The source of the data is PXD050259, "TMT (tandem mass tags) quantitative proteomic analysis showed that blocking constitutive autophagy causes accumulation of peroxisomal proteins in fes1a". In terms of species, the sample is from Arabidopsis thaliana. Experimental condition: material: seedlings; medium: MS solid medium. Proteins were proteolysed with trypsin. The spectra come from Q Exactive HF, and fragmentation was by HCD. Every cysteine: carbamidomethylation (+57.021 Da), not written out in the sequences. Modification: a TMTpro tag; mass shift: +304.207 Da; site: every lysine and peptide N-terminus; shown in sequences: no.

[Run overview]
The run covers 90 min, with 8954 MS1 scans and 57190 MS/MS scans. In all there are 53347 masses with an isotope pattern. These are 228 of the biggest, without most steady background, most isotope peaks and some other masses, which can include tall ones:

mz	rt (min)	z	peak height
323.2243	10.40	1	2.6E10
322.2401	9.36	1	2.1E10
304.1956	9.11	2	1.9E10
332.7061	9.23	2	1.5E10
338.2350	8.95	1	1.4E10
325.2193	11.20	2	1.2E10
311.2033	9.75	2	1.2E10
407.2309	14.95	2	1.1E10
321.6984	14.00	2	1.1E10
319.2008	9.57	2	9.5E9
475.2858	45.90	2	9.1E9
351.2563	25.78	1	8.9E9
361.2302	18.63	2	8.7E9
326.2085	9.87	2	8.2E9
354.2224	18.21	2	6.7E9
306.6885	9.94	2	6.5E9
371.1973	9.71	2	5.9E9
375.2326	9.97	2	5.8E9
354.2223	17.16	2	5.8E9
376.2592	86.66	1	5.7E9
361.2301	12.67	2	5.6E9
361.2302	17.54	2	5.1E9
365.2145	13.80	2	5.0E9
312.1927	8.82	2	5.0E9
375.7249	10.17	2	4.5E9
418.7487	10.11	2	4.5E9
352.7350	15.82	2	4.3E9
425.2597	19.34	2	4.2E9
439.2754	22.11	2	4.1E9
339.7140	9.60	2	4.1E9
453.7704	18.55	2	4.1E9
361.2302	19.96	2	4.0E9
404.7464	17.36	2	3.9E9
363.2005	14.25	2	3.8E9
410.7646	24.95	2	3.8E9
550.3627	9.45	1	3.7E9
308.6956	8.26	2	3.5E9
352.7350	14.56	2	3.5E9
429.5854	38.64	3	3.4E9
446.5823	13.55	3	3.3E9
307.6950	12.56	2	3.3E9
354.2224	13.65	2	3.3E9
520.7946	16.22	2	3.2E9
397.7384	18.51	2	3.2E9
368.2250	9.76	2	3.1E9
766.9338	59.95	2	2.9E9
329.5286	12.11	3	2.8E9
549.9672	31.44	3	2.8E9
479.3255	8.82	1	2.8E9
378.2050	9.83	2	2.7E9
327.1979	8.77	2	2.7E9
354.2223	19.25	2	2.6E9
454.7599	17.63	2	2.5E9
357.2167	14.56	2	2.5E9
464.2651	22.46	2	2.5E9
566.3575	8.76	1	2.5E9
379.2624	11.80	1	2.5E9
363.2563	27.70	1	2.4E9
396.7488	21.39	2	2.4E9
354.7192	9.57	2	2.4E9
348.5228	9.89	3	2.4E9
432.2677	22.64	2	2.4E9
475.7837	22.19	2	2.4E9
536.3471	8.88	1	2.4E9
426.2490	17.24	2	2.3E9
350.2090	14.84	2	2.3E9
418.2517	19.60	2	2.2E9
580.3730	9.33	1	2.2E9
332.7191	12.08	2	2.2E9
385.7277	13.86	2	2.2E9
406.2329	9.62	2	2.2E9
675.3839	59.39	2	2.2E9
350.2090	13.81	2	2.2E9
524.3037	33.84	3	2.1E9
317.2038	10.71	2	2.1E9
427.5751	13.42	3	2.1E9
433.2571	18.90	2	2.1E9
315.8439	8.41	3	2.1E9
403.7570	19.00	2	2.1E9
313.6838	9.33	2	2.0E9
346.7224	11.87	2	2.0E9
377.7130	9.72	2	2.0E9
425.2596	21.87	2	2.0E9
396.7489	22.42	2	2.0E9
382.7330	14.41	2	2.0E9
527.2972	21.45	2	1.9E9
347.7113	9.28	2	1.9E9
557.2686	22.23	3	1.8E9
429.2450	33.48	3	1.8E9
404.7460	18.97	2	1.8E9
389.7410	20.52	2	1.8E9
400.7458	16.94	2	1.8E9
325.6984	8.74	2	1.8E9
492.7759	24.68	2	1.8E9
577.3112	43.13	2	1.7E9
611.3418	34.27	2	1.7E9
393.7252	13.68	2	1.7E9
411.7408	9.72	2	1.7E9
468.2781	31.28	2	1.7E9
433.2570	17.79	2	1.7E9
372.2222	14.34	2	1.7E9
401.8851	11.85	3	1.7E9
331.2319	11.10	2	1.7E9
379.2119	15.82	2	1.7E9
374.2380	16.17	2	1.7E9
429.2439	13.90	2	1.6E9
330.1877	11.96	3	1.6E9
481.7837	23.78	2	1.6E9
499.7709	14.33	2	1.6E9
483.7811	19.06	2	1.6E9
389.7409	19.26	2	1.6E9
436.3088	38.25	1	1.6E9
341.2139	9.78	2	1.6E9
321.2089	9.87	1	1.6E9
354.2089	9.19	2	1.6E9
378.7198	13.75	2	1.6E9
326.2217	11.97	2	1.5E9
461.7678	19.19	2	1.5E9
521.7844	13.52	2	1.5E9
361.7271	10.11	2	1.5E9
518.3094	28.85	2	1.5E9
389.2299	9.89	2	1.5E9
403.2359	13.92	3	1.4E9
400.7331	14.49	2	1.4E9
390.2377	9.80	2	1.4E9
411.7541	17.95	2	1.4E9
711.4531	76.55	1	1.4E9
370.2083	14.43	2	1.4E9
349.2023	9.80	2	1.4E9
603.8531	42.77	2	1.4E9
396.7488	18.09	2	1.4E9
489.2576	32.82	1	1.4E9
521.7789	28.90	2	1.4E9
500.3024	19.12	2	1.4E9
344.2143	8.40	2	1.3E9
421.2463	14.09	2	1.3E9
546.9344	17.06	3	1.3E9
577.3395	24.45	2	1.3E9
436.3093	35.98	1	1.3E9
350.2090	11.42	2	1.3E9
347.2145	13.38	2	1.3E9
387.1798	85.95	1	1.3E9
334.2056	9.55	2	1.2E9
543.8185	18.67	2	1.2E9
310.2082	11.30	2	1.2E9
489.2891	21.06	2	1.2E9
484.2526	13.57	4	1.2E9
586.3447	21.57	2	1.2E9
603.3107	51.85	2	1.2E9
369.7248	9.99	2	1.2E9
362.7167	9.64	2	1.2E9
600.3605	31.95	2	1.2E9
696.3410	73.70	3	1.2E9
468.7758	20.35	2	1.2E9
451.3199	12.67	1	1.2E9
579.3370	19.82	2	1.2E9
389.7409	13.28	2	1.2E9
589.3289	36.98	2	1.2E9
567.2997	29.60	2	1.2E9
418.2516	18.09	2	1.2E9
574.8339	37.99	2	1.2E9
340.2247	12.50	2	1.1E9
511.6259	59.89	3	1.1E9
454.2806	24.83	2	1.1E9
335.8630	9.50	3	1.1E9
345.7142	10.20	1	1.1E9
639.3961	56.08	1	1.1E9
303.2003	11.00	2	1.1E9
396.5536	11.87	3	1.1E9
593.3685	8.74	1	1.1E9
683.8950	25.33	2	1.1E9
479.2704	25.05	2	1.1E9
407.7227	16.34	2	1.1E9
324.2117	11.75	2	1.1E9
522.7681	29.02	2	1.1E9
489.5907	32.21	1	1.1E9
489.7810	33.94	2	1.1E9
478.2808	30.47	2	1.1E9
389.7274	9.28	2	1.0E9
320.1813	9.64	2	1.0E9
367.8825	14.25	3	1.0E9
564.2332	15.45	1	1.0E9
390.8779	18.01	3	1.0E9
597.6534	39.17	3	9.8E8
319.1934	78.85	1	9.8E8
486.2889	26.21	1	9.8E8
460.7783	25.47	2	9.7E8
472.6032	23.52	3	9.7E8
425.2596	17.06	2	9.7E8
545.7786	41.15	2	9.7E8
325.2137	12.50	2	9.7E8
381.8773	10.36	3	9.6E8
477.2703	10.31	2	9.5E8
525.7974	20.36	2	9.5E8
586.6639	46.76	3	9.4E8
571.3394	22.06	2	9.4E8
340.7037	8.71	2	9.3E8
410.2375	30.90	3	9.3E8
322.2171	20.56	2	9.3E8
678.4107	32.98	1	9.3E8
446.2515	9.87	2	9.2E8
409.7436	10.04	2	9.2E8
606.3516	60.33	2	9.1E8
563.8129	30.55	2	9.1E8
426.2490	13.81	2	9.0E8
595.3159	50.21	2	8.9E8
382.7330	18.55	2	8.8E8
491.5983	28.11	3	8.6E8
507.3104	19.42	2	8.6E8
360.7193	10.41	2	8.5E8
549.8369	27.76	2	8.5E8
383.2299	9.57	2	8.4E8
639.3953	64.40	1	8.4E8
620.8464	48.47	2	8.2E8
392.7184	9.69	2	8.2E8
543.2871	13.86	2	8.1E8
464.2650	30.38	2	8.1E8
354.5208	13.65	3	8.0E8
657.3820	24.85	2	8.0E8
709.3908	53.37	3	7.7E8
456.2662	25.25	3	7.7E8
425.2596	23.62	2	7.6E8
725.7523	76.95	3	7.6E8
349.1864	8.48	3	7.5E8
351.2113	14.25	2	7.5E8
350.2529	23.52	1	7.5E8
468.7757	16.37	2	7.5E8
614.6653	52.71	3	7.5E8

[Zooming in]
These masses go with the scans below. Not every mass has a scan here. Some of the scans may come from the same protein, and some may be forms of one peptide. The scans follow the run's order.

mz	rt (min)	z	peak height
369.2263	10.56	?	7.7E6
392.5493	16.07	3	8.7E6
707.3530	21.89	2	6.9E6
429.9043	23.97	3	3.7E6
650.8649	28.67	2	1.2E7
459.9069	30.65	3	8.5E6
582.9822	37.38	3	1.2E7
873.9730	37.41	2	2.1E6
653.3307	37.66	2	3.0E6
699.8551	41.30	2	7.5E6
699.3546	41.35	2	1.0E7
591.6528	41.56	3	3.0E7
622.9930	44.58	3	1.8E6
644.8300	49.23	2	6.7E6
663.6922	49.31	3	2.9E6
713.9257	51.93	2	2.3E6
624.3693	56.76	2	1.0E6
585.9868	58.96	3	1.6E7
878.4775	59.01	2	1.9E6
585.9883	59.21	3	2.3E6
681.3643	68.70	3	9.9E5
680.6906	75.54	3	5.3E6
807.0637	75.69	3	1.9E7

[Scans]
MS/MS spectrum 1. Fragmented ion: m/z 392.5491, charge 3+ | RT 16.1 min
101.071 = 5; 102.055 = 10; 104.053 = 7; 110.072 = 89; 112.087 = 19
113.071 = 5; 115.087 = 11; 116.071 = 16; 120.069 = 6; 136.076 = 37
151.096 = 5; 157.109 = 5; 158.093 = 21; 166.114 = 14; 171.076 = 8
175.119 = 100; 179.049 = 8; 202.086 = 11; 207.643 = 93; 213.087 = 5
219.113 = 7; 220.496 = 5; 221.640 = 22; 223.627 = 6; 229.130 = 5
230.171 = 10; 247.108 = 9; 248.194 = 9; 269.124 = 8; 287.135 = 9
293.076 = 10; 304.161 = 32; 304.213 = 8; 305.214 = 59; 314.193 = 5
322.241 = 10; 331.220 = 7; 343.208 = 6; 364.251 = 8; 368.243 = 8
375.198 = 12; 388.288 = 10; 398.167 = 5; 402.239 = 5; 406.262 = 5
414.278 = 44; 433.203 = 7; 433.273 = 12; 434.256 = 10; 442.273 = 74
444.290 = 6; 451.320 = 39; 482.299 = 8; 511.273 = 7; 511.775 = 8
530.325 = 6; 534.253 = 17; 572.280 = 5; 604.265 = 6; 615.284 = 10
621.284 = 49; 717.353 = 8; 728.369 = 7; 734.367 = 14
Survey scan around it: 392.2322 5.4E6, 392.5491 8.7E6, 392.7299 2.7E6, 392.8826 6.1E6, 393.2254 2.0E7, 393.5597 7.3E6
What each peak is: {"175.12": "y1 +R", "304.16": "y2 +E", "433.20": "y3 +E", "534.25": "y4 +T", "621.28": "y5 +S", "734.37": "y6 +L", "442.27": "b1 +H", "221.64": "b1(2+)", "157.11": "y1-H2O", "158.09": "y1-NH3", "287.14": "y2-NH3", "414.28": "a1", "102.06": "imm(E)", "110.07": "imm(H)", "112.09": "imm(R-NH3)", "305.21": "whole tag"}
Suggested sequence: HLSTEER
How sure: 98%
From: E3 ubiquitin-protein ligase listerin (At5g58410, Q9FGI1)

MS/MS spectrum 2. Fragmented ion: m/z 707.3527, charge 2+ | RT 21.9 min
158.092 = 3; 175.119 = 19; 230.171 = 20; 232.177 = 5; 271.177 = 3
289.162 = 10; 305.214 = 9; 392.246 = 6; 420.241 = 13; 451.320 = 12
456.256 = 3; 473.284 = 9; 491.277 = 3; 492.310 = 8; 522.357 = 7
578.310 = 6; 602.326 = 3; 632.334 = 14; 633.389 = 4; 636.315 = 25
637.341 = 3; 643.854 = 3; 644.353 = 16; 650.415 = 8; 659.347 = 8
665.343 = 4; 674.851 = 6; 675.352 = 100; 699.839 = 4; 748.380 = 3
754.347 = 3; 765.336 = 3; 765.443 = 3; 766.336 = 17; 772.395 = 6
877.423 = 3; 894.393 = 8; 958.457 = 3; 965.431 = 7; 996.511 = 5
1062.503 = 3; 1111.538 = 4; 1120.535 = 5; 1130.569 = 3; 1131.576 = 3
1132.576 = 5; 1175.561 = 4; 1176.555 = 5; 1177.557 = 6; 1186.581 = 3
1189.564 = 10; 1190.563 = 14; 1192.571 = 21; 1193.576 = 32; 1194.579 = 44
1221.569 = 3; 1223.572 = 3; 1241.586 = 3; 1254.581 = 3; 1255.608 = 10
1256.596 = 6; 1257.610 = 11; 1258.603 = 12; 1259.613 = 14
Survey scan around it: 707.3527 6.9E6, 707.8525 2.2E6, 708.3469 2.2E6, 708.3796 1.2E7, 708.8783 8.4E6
What each peak is: {"175.12": "y1 +R", "473.28": "y4 +NAL", "602.33": "y5 +E", "965.43": "y8 +ESM[Oxidation]", "392.25": "b1 +S", "578.31": "b3 +GE", "665.34": "b4 +S", "158.09": "y1-NH3", "271.18": "y2-NH3", "456.26": "y4-NH3", "772.40": "y7-CH4SO", "958.46": "y9-CH4SO", "748.38": "b5-CH4SO", "877.42": "b6-CH4SO", "1062.50": "b8-CH4SO", "1221.57": "b9-H2O", "675.35": "parent-CH4SO(2+)", "305.21": "whole tag"}
Suggested sequence: SGESM[Oxidation]ENALR
How sure: 90%
From: Uridine kinase-like protein 4 (UKL4, O65583) (or a close relative)

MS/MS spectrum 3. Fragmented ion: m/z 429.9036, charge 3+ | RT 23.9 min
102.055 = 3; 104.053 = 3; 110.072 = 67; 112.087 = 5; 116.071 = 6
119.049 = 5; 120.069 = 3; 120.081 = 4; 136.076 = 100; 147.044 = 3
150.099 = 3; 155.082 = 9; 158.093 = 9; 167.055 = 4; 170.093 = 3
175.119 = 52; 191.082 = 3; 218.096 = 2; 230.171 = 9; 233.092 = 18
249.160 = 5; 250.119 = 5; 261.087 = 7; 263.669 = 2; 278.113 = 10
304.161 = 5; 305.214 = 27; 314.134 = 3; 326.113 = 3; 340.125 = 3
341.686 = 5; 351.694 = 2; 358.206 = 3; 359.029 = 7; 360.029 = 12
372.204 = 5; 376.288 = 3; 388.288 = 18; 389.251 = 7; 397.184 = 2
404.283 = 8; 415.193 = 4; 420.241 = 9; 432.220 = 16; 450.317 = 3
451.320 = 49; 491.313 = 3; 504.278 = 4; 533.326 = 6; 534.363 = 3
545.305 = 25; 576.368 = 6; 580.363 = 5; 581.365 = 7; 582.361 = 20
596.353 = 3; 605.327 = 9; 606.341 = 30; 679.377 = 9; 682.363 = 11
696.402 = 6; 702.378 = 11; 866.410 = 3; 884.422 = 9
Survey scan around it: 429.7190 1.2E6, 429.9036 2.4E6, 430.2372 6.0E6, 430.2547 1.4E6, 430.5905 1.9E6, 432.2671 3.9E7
What each peak is: {"175.12": "y1 +R", "304.16": "y2 +E", "432.22": "y3 +Q", "545.31": "y4 +L", "682.36": "y5 +H", "341.69": "y5(2+)", "884.42": "y7 +SD", "404.28": "b1 +V", "491.31": "b2 +S", "606.34": "b3 +D", "372.20": "b4(2+) +H", "158.09": "y1-NH3", "415.19": "y3-NH3", "866.41": "y7-H2O", "376.29": "a1", "340.13": "int SDH", "102.06": "imm(E)", "110.07": "imm(H)", "112.09": "imm(R-NH3)", "305.21": "whole tag"}
Suggested sequence: VSDHLQER
How sure: 99%
From: BEACH domain-containing protein B (BCHB, F4I9T0)

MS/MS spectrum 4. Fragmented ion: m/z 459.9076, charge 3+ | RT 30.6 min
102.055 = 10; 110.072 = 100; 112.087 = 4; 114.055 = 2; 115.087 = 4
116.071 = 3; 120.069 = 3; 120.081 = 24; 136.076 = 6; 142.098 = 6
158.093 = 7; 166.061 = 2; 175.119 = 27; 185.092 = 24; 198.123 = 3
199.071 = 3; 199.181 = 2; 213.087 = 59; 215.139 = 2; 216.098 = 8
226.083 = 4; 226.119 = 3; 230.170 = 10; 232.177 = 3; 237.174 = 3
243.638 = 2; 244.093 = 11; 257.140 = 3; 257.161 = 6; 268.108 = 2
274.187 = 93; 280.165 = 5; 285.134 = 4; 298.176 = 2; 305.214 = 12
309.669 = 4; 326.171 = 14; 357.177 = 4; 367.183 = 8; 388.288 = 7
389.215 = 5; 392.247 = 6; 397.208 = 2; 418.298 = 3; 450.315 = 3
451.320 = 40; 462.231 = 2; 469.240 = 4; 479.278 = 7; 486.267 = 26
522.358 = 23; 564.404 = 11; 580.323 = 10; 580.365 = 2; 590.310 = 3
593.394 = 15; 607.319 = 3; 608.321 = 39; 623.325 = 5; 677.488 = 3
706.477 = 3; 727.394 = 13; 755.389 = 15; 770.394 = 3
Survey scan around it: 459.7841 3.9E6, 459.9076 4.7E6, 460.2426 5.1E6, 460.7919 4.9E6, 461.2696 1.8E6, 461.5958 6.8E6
What each peak is: {"175.12": "y1 +R", "274.19": "y2 +V", "389.22": "y3 +D", "486.27": "y4 +P", "243.64": "y4(2+)", "623.33": "y5 +H", "770.39": "y6 +F", "392.25": "b1 +S", "479.28": "b2 +S", "608.32": "b3 +E", "755.39": "b4 +F", "158.09": "y1-NH3", "257.16": "y2-NH3", "469.24": "y4-NH3", "590.31": "b3-H2O", "580.32": "a3", "727.39": "a4", "185.09": "int PD-CO", "213.09": "int PD", "257.14": "int FH-CO", "285.13": "int FH", "102.06": "imm(E)", "110.07": "imm(H)", "112.09": "imm(R-NH3)", "120.08": "imm(F)", "305.21": "whole tag"}
Suggested sequence: SSEFHPDVR
How sure: 99%
From: Inositol hexakisphosphate and diphosphoinositol-pentakisphosphate kinase VIP1 (VIP1, F4J8C6) (or a close relative)

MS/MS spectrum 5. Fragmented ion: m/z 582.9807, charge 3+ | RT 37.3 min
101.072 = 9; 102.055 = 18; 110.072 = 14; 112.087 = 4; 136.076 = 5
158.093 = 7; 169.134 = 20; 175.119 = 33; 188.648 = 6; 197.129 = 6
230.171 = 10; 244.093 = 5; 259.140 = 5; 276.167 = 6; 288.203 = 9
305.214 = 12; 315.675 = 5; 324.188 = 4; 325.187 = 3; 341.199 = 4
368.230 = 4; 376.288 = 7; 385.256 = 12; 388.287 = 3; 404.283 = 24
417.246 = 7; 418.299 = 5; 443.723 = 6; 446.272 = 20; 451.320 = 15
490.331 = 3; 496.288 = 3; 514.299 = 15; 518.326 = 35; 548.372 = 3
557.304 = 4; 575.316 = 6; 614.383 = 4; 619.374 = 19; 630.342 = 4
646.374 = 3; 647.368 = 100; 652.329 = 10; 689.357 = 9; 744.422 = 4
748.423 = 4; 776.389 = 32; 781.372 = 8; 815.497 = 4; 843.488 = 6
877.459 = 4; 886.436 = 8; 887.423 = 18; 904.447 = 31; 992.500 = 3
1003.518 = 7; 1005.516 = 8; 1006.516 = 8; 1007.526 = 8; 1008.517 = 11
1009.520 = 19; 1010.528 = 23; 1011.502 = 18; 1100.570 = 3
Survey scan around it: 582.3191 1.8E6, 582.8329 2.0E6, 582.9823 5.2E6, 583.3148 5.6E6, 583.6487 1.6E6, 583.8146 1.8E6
What each peak is: {"175.12": "y1 +R", "276.17": "y2 +T", "446.27": "y4 +GL", "575.32": "y5 +E", "689.36": "y6 +N", "776.39": "y7 +S", "904.45": "y8 +Q", "1003.52": "y9 +V", "1100.57": "y10 +P", "404.28": "b1 +V", "518.33": "b2 +N", "647.37": "b3 +E", "744.42": "b4 +P", "843.49": "b5 +V", "158.09": "y1-NH3", "259.14": "y2-NH3", "557.30": "y5-H2O", "886.44": "y8-H2O", "887.42": "y8-NH3", "443.72": "y8-H2O(2+)", "630.34": "b3-NH3", "376.29": "a1", "490.33": "a2", "619.37": "a3", "815.50": "a5", "169.13": "int PV-CO", "197.13": "int PV", "244.09": "int NE", "325.19": "int PVQ", "101.07": "imm(Q)", "102.06": "imm(E)", "112.09": "imm(R-NH3)", "305.21": "whole tag"}
Suggested sequence: VNEPVQSNEGLTR
How sure: 99%
From: Inositol hexakisphosphate and diphosphoinositol-pentakisphosphate kinase VIP1 (VIP1, F4J8C6)

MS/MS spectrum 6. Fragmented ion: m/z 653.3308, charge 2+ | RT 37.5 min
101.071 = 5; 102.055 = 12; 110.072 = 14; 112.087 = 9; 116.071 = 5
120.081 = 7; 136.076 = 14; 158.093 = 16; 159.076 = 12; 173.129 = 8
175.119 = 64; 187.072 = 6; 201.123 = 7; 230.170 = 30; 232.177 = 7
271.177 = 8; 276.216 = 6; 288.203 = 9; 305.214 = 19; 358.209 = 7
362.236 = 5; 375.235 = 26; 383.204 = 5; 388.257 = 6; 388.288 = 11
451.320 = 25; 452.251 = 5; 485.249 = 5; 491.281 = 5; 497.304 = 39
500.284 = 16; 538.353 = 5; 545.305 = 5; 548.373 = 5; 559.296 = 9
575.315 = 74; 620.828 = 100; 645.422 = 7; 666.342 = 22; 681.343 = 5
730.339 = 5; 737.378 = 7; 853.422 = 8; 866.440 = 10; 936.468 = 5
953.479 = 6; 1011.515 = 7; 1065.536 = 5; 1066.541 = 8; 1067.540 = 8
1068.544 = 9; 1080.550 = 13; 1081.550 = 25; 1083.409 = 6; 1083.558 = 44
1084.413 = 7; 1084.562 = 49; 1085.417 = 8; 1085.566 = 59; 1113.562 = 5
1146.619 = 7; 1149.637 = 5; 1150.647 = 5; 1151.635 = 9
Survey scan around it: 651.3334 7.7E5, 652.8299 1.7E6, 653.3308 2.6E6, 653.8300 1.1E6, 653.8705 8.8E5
What each peak is: {"175.12": "y1 +R", "288.20": "y2 +L", "375.24": "y3 +S", "575.32": "y5 +AE", "452.25": "b1 +M[Oxidation]", "730.34": "b3 +YD", "158.09": "y1-NH3", "271.18": "y2-NH3", "358.21": "y3-NH3", "666.34": "b3-CH4SO", "737.38": "b4-CH4SO", "1066.54": "b7-CH4SO", "620.83": "parent-CH4SO(2+)", "102.06": "imm(E)", "112.09": "imm(R-NH3)", "136.08": "imm(Y)", "305.21": "whole tag", "1067.54": "b7-CH4SO+i", "1068.54": "b7-CH4SO+2i"}
Suggested sequence: M[Oxidation]YDAESLR at M+1
How sure: 99%
From: V-type proton ATPase subunit c''1 (VHA-c''1, Q9SZY7) (or a close relative)

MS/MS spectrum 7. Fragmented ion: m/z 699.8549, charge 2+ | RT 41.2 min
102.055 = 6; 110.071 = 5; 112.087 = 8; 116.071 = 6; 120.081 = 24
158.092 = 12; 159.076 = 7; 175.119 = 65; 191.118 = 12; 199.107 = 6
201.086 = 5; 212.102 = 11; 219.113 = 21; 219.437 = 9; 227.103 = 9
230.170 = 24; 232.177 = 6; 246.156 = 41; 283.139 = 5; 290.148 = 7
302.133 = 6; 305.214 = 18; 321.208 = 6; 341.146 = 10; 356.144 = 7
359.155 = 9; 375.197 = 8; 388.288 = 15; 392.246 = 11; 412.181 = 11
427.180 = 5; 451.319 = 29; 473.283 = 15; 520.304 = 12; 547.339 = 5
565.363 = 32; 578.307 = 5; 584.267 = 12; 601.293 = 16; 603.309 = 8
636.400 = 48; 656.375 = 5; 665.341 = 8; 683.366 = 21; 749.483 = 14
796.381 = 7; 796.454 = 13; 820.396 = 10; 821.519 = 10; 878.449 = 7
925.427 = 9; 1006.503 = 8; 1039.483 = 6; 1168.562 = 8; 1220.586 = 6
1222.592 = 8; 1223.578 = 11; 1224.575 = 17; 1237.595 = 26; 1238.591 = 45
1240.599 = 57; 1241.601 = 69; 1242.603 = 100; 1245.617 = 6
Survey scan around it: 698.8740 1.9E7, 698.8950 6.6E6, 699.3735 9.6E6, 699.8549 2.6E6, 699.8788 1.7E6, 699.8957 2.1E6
What each peak is: {"175.12": "y1 +R", "473.28": "y4 +NAL", "820.40": "y7 +SME", "392.25": "b1 +S", "578.31": "b3 +GE", "665.34": "b4 +S", "796.38": "b5 +M", "925.43": "b6 +E", "1039.48": "b7 +N", "1223.58": "b9 +AL", "158.09": "y1-NH3", "102.06": "imm(E)", "112.09": "imm(R-NH3)", "305.21": "whole tag", "1224.58": "b9+i"}
Suggested sequence: SGESMENALR at M+1
How sure: 99%
From: Uridine kinase-like protein 4 (UKL4, O65583) (or a close relative)

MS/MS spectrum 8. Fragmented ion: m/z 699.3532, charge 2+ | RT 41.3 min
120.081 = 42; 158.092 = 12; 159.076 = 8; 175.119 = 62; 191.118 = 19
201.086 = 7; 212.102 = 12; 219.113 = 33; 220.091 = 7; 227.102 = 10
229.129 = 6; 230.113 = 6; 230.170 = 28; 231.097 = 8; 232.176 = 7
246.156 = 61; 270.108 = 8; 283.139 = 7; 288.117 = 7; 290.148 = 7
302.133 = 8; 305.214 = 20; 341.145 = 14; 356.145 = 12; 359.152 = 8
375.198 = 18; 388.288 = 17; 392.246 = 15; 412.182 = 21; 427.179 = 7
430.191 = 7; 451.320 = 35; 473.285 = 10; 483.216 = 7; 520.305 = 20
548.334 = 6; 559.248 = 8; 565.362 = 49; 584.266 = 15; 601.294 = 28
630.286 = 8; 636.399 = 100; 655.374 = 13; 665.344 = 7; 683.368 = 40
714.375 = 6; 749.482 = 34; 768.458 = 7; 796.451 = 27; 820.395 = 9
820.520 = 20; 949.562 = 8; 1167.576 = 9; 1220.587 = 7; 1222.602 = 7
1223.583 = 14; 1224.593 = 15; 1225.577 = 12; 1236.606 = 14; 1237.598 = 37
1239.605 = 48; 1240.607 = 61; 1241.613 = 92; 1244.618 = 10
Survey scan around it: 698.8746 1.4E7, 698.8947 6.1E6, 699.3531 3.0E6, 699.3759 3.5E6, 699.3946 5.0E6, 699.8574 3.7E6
Compared with scan 2, this peptide measures about 16.00 Da lighter. Recurring here: scan 2's b1, b4, y1 and y4.
What each peak is: {"175.12": "y1 +R", "473.29": "y4 +NAL", "820.40": "y7 +SME", "392.25": "b1 +S", "665.34": "b4 +GES", "1223.58": "b9", "158.09": "y1-NH3", "305.21": "whole tag", "1224.59": "b9+i"}
Suggested sequence: SGESMENALR
How sure: 90%
From: Uridine kinase-like protein 4 (UKL4, O65583) (or a close relative)
Further peaks fit a co-eluting peptide: SQYIPEEAR, 2+, precursor 698.87. Ions: y2 246.16, y3 375.20, b2 520.31, y5 601.29, b3 683.37, y6 714.38, b4 796.45

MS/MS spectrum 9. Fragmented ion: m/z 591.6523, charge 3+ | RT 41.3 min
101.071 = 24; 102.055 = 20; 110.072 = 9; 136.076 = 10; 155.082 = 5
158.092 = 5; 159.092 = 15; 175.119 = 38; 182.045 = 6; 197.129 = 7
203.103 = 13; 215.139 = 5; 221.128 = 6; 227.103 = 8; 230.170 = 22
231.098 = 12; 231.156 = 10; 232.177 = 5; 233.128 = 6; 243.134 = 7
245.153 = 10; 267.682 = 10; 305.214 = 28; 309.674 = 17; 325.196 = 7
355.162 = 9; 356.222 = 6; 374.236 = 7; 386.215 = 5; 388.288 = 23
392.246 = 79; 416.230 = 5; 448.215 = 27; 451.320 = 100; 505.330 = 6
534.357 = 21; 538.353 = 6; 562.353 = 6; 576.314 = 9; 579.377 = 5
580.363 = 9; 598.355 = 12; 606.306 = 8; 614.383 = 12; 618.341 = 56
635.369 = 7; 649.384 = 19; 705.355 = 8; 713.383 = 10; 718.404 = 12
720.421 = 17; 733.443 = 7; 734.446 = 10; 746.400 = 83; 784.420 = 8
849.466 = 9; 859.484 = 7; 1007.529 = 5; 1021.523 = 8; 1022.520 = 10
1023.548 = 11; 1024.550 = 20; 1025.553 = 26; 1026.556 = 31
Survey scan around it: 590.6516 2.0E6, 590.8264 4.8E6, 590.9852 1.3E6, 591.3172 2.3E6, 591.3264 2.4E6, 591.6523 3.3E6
What each peak is: {"451.32": "y1 +K", "598.36": "y2 +M[Oxidation]", "713.38": "y3 +D", "784.42": "y4 +A", "392.25": "b1 +S", "618.34": "b3 +PE", "746.40": "b4 +Q", "859.48": "b5 +I", "534.36": "y2-CH4SO", "649.38": "y3-CH4SO", "720.42": "y4-CH4SO", "849.47": "y5-CH4SO", "718.40": "a4", "355.16": "int PEQ", "101.07": "imm(Q)", "102.06": "imm(E)", "305.21": "whole tag"}
Suggested sequence: SPEQIEADM[Oxidation]K at M+1
How sure: 99%
From: ATP-dependent Clp protease proteolytic subunit-related protein 4, chloroplastic (CLPR4, Q8LB10)

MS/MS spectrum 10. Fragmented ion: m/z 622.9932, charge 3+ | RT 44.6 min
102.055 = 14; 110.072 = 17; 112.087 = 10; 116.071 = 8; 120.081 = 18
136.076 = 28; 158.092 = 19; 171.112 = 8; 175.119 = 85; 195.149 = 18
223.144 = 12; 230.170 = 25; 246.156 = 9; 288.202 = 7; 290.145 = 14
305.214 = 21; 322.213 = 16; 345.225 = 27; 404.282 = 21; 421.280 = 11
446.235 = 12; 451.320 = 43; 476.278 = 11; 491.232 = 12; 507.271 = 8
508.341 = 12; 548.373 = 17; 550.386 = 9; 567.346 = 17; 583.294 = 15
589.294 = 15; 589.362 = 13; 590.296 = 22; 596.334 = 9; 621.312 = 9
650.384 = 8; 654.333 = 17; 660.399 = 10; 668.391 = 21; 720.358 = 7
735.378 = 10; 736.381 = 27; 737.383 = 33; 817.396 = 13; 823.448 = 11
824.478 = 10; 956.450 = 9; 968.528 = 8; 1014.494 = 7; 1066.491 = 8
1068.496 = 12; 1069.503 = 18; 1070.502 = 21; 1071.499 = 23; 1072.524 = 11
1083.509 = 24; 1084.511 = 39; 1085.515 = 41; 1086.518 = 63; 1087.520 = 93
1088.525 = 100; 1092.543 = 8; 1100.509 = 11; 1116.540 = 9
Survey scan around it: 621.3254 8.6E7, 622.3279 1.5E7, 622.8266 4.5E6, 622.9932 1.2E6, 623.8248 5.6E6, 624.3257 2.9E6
What each peak is: {"175.12": "y1 +R", "246.16": "y2 +A", "446.24": "y4 +AE", "583.29": "y5 +H", "654.33": "y6 +A", "817.40": "y7 +Y", "1100.51": "y10 +GPE", "404.28": "b1 +V", "567.35": "b2 +Y", "668.39": "b3 +T", "824.48": "b5 +VG", "158.09": "y1-NH3", "650.38": "b3-H2O", "102.06": "imm(E)", "110.07": "imm(H)", "112.09": "imm(R-NH3)", "136.08": "imm(Y)", "305.21": "whole tag"}
Suggested sequence: VYTVGPEYAHAEAR
How sure: 99%
From: Inositol hexakisphosphate and diphosphoinositol-pentakisphosphate kinase VIP1 (VIP1, F4J8C6) (or a close relative)

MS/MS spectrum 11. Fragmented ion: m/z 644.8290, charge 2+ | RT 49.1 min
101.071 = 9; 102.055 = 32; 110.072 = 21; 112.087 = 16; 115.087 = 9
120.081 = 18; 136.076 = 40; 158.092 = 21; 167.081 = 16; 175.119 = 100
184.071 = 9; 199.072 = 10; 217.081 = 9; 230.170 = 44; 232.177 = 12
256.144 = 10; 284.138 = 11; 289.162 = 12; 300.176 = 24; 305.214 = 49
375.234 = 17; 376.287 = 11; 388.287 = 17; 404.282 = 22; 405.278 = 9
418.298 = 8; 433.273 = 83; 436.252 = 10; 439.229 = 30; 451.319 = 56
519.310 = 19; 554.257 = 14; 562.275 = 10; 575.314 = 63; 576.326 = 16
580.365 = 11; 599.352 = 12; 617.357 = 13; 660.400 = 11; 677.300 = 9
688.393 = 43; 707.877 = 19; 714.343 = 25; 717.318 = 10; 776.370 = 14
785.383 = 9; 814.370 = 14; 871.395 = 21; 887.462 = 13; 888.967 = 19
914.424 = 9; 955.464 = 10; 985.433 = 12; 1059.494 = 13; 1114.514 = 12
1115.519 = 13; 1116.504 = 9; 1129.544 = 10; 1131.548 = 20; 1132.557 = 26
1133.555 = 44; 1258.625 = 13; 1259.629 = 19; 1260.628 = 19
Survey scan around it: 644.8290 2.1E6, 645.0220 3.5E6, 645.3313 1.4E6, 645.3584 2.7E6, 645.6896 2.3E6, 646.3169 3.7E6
What each peak is: {"175.12": "y1 +R", "375.23": "y3 +SL", "575.31": "y5 +AE", "436.25": "b1 +M", "714.34": "b3 +YD", "785.38": "b4 +A", "914.42": "b5 +E", "158.09": "y1-NH3", "102.06": "imm(E)", "112.09": "imm(R-NH3)", "136.08": "imm(Y)", "305.21": "whole tag"}
Suggested sequence: MYDAESLR
How sure: 95%
From: V-type proton ATPase subunit c''1 (VHA-c''1, Q9SZY7) (or a close relative)

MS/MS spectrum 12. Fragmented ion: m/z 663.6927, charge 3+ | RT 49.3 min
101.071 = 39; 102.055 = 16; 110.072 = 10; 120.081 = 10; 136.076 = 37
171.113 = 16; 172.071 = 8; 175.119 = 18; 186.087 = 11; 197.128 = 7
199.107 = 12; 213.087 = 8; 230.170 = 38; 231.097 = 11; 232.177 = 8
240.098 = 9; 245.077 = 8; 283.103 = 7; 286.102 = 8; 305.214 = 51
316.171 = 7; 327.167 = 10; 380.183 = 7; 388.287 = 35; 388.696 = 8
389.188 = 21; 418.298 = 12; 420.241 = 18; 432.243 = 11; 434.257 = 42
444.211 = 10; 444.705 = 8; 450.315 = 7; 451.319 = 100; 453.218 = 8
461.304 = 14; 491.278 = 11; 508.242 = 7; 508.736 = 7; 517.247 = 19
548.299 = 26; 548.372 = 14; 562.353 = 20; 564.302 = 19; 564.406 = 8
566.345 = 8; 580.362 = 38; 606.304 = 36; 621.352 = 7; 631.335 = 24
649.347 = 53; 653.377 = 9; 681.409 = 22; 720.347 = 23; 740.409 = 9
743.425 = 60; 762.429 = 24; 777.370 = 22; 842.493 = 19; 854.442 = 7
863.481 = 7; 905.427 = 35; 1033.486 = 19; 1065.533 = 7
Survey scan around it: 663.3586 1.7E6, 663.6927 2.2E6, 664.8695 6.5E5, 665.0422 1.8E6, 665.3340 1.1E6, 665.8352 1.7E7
What each peak is: {"451.32": "y1 +K", "580.36": "y2 +E", "743.43": "y3 +Y", "842.49": "y4 +V", "434.26": "b1 +E", "491.28": "b2 +G", "606.30": "b3 +D", "720.35": "b4 +N", "777.37": "b5 +G", "905.43": "b6 +Q", "1033.49": "b7 +Q", "562.35": "y2-H2O", "101.07": "imm(Q)", "102.06": "imm(E)", "136.08": "imm(Y)", "305.21": "whole tag"}
Suggested sequence: EGDNGQQLVYEK at M+1
How sure: 99%
From: Uridine kinase-like protein 4 (UKL4, O65583)

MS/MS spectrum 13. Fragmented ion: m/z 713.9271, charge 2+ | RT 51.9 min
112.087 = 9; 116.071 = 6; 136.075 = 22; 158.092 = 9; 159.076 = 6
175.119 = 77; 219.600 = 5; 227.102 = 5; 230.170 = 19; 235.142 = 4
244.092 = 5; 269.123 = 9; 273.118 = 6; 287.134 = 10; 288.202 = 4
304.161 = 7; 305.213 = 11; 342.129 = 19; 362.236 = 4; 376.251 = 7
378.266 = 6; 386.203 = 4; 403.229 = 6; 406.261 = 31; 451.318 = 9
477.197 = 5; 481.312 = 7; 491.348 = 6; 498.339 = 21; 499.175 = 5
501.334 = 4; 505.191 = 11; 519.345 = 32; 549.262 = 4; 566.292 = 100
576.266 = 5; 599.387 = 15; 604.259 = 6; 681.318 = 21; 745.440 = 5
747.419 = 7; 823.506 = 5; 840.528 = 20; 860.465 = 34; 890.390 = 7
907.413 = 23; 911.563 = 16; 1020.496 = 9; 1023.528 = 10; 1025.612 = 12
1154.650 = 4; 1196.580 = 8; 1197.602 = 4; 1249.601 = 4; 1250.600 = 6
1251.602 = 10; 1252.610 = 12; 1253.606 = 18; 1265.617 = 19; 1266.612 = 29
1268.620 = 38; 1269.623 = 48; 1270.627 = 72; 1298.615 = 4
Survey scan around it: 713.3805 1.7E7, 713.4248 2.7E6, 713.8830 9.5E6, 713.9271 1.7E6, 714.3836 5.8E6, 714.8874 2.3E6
What each peak is: {"175.12": "y1 +R", "288.20": "y2 +I", "406.26": "b1 +T", "519.35": "b2 +L", "158.09": "y1-NH3", "501.33": "b2-H2O", "378.27": "a1", "491.35": "a2", "112.09": "imm(R-NH3)", "305.21": "whole tag"}
Suggested sequence: TLLSHPWIR
How sure: 15%
Could also be: ALEEVEK at M+1, probability 10%; AIEEVEK at M+1, probability 10%

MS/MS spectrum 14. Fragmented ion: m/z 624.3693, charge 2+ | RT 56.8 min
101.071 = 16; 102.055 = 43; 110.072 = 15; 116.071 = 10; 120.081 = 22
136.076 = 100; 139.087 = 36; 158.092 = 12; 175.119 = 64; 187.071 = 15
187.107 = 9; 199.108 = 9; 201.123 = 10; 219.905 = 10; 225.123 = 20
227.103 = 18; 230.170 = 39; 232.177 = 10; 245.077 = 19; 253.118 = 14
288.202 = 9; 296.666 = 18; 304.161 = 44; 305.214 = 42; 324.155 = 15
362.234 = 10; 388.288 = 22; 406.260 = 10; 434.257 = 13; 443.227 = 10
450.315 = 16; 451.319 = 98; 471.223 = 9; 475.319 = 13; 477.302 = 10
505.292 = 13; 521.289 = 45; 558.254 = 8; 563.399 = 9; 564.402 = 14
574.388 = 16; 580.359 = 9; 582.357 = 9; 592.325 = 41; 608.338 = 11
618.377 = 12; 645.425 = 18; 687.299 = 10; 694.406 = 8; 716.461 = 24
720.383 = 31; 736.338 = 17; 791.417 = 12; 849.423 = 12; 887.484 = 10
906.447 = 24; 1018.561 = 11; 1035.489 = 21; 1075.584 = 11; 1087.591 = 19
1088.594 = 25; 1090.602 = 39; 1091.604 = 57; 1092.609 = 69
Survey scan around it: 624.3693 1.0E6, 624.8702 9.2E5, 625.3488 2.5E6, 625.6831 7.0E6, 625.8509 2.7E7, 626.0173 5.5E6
What each peak is: {"175.12": "y1 +R", "304.16": "y2 +E", "362.23": "b1 +G", "475.32": "b2 +L", "574.39": "b3 +V", "645.43": "b4 +A", "716.46": "b5 +A", "158.09": "y1-NH3", "102.06": "imm(E)", "305.21": "whole tag"}
Suggested sequence: GLVAAVEER
How sure: 90%
From: Actin-related protein 9 (ARP9, Q9LSW2)

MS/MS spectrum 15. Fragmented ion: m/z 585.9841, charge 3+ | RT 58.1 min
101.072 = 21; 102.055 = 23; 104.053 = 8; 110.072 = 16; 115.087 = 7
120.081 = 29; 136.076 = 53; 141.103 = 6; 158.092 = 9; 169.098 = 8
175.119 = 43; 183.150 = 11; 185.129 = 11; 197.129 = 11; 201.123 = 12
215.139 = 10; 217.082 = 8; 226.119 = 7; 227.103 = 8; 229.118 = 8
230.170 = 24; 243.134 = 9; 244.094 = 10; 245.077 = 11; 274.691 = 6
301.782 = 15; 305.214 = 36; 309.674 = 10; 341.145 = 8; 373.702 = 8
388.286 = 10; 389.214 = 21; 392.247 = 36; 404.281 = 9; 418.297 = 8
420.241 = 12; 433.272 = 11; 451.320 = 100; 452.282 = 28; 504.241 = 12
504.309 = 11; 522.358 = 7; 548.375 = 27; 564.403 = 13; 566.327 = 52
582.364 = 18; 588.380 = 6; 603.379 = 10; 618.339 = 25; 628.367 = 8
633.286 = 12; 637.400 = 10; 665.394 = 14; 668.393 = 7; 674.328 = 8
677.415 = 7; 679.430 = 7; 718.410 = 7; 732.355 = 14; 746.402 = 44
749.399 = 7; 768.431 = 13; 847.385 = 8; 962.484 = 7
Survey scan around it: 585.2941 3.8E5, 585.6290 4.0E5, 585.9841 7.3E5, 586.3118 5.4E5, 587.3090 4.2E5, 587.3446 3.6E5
What each peak is: {"451.32": "y1 +K", "582.36": "y2 +M", "768.43": "y4 +AD", "392.25": "b1 +S", "618.34": "b3 +PE", "746.40": "b4 +Q", "718.41": "a4", "101.07": "imm(Q)", "102.06": "imm(E)", "104.05": "imm(M)", "305.21": "whole tag"}
Suggested sequence: SPEQIEADMK
How sure: 99%
From: ATP-dependent Clp protease proteolytic subunit-related protein 4, chloroplastic (CLPR4, Q8LB10)

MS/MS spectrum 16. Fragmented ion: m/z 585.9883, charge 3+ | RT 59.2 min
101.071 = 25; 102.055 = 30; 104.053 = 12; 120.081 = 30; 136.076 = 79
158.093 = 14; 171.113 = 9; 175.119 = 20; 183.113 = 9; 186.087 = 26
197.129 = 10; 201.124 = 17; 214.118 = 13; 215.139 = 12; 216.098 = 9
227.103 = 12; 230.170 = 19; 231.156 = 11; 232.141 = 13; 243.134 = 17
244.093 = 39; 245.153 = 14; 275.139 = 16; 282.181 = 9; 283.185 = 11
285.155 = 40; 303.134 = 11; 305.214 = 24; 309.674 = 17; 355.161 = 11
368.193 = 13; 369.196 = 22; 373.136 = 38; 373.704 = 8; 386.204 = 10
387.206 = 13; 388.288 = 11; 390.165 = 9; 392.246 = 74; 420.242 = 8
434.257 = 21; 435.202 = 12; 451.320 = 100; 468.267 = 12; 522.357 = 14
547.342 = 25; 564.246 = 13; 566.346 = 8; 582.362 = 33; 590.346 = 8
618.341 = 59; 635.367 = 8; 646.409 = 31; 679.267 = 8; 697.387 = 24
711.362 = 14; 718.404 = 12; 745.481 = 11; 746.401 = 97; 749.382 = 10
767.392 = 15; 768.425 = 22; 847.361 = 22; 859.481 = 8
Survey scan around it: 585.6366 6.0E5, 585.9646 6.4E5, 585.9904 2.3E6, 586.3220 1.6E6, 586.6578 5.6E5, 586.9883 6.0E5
Same precursor as scan 15. The peaks in common include that scan's b1, b3, b4, y1, y2 and y4.
What each peak is: {"451.32": "y1 +K", "582.36": "y2 +M", "697.39": "y3 +D", "768.43": "y4 +A", "392.25": "b1 +S", "618.34": "b3 +PE", "746.40": "b4 +Q", "859.48": "b5 +I", "590.35": "a3", "718.40": "a4", "355.16": "int PEQ", "101.07": "imm(Q)", "102.06": "imm(E)", "104.05": "imm(M)", "305.21": "whole tag"}
Suggested sequence: SPEQIEADMK
How sure: 99%
From: ATP-dependent Clp protease proteolytic subunit-related protein 4, chloroplastic (CLPR4, Q8LB10)

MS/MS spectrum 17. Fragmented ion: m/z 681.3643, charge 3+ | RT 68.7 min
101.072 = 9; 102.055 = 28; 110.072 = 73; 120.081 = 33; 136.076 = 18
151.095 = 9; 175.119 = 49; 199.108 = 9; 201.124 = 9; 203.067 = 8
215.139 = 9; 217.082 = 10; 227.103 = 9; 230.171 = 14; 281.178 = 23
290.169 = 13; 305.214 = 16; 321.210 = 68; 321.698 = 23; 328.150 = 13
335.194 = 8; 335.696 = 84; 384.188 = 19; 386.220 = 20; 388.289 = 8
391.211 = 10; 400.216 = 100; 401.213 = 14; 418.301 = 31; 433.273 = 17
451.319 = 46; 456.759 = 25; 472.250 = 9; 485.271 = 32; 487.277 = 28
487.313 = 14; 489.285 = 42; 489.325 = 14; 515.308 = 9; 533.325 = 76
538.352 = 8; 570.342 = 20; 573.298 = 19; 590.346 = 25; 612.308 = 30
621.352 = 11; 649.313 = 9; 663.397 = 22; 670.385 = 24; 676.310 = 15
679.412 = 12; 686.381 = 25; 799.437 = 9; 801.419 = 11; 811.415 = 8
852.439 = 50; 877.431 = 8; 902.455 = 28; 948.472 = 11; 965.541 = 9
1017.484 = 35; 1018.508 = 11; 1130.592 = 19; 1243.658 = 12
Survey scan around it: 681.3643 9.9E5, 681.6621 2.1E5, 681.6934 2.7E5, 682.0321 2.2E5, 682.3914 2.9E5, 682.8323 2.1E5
What each peak is: {"175.12": "y1 +R", "401.21": "y3 +PE", "472.25": "y4 +A", "573.30": "y5 +T", "686.38": "y6 +L", "801.42": "y7 +D", "902.46": "y8 +T", "1017.48": "y9 +D", "1243.66": "y11 +LL", "418.30": "b1 +L", "533.33": "b2 +D", "670.39": "b3 +H", "335.70": "b3(2+)", "799.44": "b4 +E", "400.22": "b4(2+)", "456.76": "b5(2+) +L", "384.19": "y3-NH3", "515.31": "b2-H2O", "391.21": "b4-H2O(2+)", "199.11": "int PE-CO", "215.14": "int LT", "217.08": "int DT", "227.10": "int PE", "102.06": "imm(E)", "110.07": "imm(H)", "305.21": "whole tag"}
Suggested sequence: LDHELLDTDLTAPER
How sure: 99%
From: E3 ubiquitin-protein ligase listerin (At5g58410, Q9FGI1)

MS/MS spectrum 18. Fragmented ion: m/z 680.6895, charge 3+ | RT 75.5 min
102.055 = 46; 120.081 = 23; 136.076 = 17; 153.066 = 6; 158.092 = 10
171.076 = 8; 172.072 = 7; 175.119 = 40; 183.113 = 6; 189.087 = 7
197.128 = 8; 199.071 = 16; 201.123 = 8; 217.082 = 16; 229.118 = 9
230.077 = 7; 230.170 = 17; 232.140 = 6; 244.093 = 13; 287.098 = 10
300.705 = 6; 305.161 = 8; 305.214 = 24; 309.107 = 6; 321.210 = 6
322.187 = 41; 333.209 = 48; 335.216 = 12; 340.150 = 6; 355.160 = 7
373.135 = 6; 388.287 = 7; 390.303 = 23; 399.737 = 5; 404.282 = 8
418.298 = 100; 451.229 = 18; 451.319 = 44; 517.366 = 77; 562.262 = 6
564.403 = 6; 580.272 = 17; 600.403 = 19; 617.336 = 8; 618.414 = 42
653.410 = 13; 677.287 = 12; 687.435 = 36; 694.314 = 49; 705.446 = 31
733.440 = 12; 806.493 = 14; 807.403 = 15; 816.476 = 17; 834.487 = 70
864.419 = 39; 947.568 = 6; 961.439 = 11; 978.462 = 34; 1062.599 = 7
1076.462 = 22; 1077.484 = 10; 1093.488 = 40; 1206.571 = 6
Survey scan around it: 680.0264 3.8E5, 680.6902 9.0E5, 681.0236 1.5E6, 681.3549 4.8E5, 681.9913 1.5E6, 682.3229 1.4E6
What each peak is: {"175.12": "y1 +R", "322.19": "y2 +F", "451.23": "y3 +E", "580.27": "y4 +E", "694.31": "y5 +N", "807.40": "y6 +L", "864.42": "y7 +G", "978.46": "y8 +N", "1093.49": "y9 +D", "1206.57": "y10 +I", "418.30": "b1 +I", "517.37": "b2 +V", "618.41": "b3 +T", "705.45": "b4 +S", "834.49": "b5 +E", "947.57": "b6 +I", "1062.60": "b7 +D", "158.09": "y1-NH3", "305.16": "y2-NH3", "562.26": "y4-H2O", "677.29": "y5-NH3", "961.44": "y8-NH3", "1076.46": "y9-NH3", "600.40": "b3-H2O", "687.44": "b4-H2O", "816.48": "b5-H2O", "390.30": "a1", "806.49": "a5", "171.08": "int TS-H2O", "172.07": "int NG", "183.11": "int VT-H2O", "189.09": "int TS", "199.07": "int SE-H2O", "201.12": "int VT", "217.08": "int SE", "229.12": "int ID", "230.08": "int DN", "244.09": "int NE", "287.10": "int DNG", "373.14": "int NEE", "102.06": "imm(E)", "120.08": "imm(F)", "305.21": "whole tag"}
Suggested sequence: IVTSEIDNGLNEEFR
How sure: 99%
From: Uridine kinase-like protein 4 (UKL4, O65583)

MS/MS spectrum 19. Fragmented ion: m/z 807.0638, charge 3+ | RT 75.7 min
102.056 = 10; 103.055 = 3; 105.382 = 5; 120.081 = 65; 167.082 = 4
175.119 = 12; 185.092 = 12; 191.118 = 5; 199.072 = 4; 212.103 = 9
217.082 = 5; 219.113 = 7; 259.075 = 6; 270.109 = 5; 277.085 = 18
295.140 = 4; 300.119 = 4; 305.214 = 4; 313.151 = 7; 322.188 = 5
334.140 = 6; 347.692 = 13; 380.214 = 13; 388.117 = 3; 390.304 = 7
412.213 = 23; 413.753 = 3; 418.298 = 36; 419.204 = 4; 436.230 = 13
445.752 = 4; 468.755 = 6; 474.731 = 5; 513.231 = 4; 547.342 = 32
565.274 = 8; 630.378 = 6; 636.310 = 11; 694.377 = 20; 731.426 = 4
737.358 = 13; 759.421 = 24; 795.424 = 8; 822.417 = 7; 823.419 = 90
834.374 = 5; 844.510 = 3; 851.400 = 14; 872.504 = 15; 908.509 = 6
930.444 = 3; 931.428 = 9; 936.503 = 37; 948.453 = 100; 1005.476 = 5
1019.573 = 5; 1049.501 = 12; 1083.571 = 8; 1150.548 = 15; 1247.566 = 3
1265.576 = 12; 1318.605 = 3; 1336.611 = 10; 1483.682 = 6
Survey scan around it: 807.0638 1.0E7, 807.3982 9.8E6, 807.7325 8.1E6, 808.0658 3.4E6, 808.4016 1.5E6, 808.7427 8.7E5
What each peak is: {"175.12": "y1 +R", "322.19": "y2 +F", "436.23": "y3 +N", "565.27": "y4 +E", "636.31": "y5 +A", "737.36": "y6 +T", "851.40": "y7 +N", "948.45": "y8 +P", "474.73": "y8(2+)", "1049.50": "y9 +T", "1150.55": "y10 +T", "1265.58": "y11 +D", "1336.61": "y12 +A", "1483.68": "y13 +F", "418.30": "b1 +I", "547.34": "b2 +E", "694.38": "b3 +M[Oxidation]", "823.42": "b4 +E", "936.50": "b5 +L", "1083.57": "b6 +F", "419.20": "y3-NH3", "834.37": "y7-NH3", "930.44": "y8-H2O", "931.43": "y8-NH3", "1247.57": "y11-H2O", "1318.61": "y12-H2O", "630.38": "b3-CH4SO", "759.42": "b4-CH4SO", "872.50": "b5-CH4SO", "1019.57": "b6-CH4SO", "390.30": "a1", "795.42": "a4", "908.51": "a5", "191.12": "int FA-CO", "199.07": "int DT-H2O", "212.10": "int PN", "217.08": "int DT", "219.11": "int FA", "259.08": "int EM[Oxidation]-H2O", "277.09": "int EM[Oxidation]", "295.14": "int TPN-H2O", "313.15": "int TPN", "334.14": "int FAD", "513.23": "int PNTAE", "102.06": "imm(E)", "120.08": "imm(F)", "305.21": "whole tag"}
Suggested sequence: IEM[Oxidation]ELFADTTPNTAENFR
How sure: 99%
From: Peptidyl-prolyl cis-trans isomerase CYP18-4 (CYP18-4, Q42406)

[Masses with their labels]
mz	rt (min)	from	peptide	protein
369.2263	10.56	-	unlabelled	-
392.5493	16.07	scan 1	HLSTEER	At5g58410
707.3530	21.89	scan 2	SGESM[Oxidation]ENALR	UKL4 (or a close relative)
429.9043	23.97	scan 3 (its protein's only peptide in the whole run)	VSDHLQER	BCHB (rests on one peptide)
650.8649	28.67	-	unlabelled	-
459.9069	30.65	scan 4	SSEFHPDVR	VIP1 (or a close relative)
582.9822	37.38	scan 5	VNEPVQSNEGLTR	VIP1
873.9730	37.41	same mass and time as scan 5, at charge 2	VNEPVQSNEGLTR	VIP1
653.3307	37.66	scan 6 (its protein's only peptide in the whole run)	M[Oxidation]YDAESLR at M+1	VHA-c''1 (or a close relative) (rests on one peptide)
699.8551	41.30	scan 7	SGESMENALR at M+1	UKL4 (or a close relative)
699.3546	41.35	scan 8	SGESMENALR	UKL4 (or a close relative)
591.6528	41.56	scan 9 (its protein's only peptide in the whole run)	SPEQIEADM[Oxidation]K at M+1	CLPR4 (rests on one peptide)
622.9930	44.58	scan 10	VYTVGPEYAHAEAR	VIP1 (or a close relative)
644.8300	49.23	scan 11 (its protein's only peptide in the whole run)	MYDAESLR	VHA-c''1 (or a close relative) (rests on one peptide)
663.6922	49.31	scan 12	EGDNGQQLVYEK at M+1	UKL4
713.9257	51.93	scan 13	TLLSHPWIR (only a guess)	-
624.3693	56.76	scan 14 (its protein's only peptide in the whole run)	GLVAAVEER	ARP9 (rests on one peptide)
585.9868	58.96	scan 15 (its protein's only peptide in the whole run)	SPEQIEADMK	CLPR4 (rests on one peptide)
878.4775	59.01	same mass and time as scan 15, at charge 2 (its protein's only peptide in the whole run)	SPEQIEADMK	CLPR4 (rests on one peptide)
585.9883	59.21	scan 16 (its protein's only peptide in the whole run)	SPEQIEADMK	CLPR4 (rests on one peptide)
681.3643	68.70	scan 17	LDHELLDTDLTAPER	At5g58410
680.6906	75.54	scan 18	IVTSEIDNGLNEEFR	UKL4
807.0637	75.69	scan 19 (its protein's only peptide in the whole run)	IEM[Oxidation]ELFADTTPNTAENFR	CYP18-4 (rests on one peptide)

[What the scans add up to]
- Scans 1 and 17: 2 peptides of E3 ubiquitin-protein ligase listerin (At5g58410, Q9FGI1). These scans cover residues 1249-1255 and 1554-1568 of its 1873 residues.
- Scans 2, 7, 8, 12 and 18: 3 peptides of Uridine kinase-like protein 4 (UKL4, O65583). These scans cover residues 337-346, 362-373 and 437-451 of its 469 residues. 1 of the peptides could also come from a close relative.
- Scans 4, 5 and 10: 3 peptides of Inositol hexakisphosphate and diphosphoinositol-pentakisphosphate kinase VIP1 (VIP1, F4J8C6). These scans cover residues 189-197, 220-233 and 337-349 of its 1050 residues. 2 of the peptides could also come from a close relative.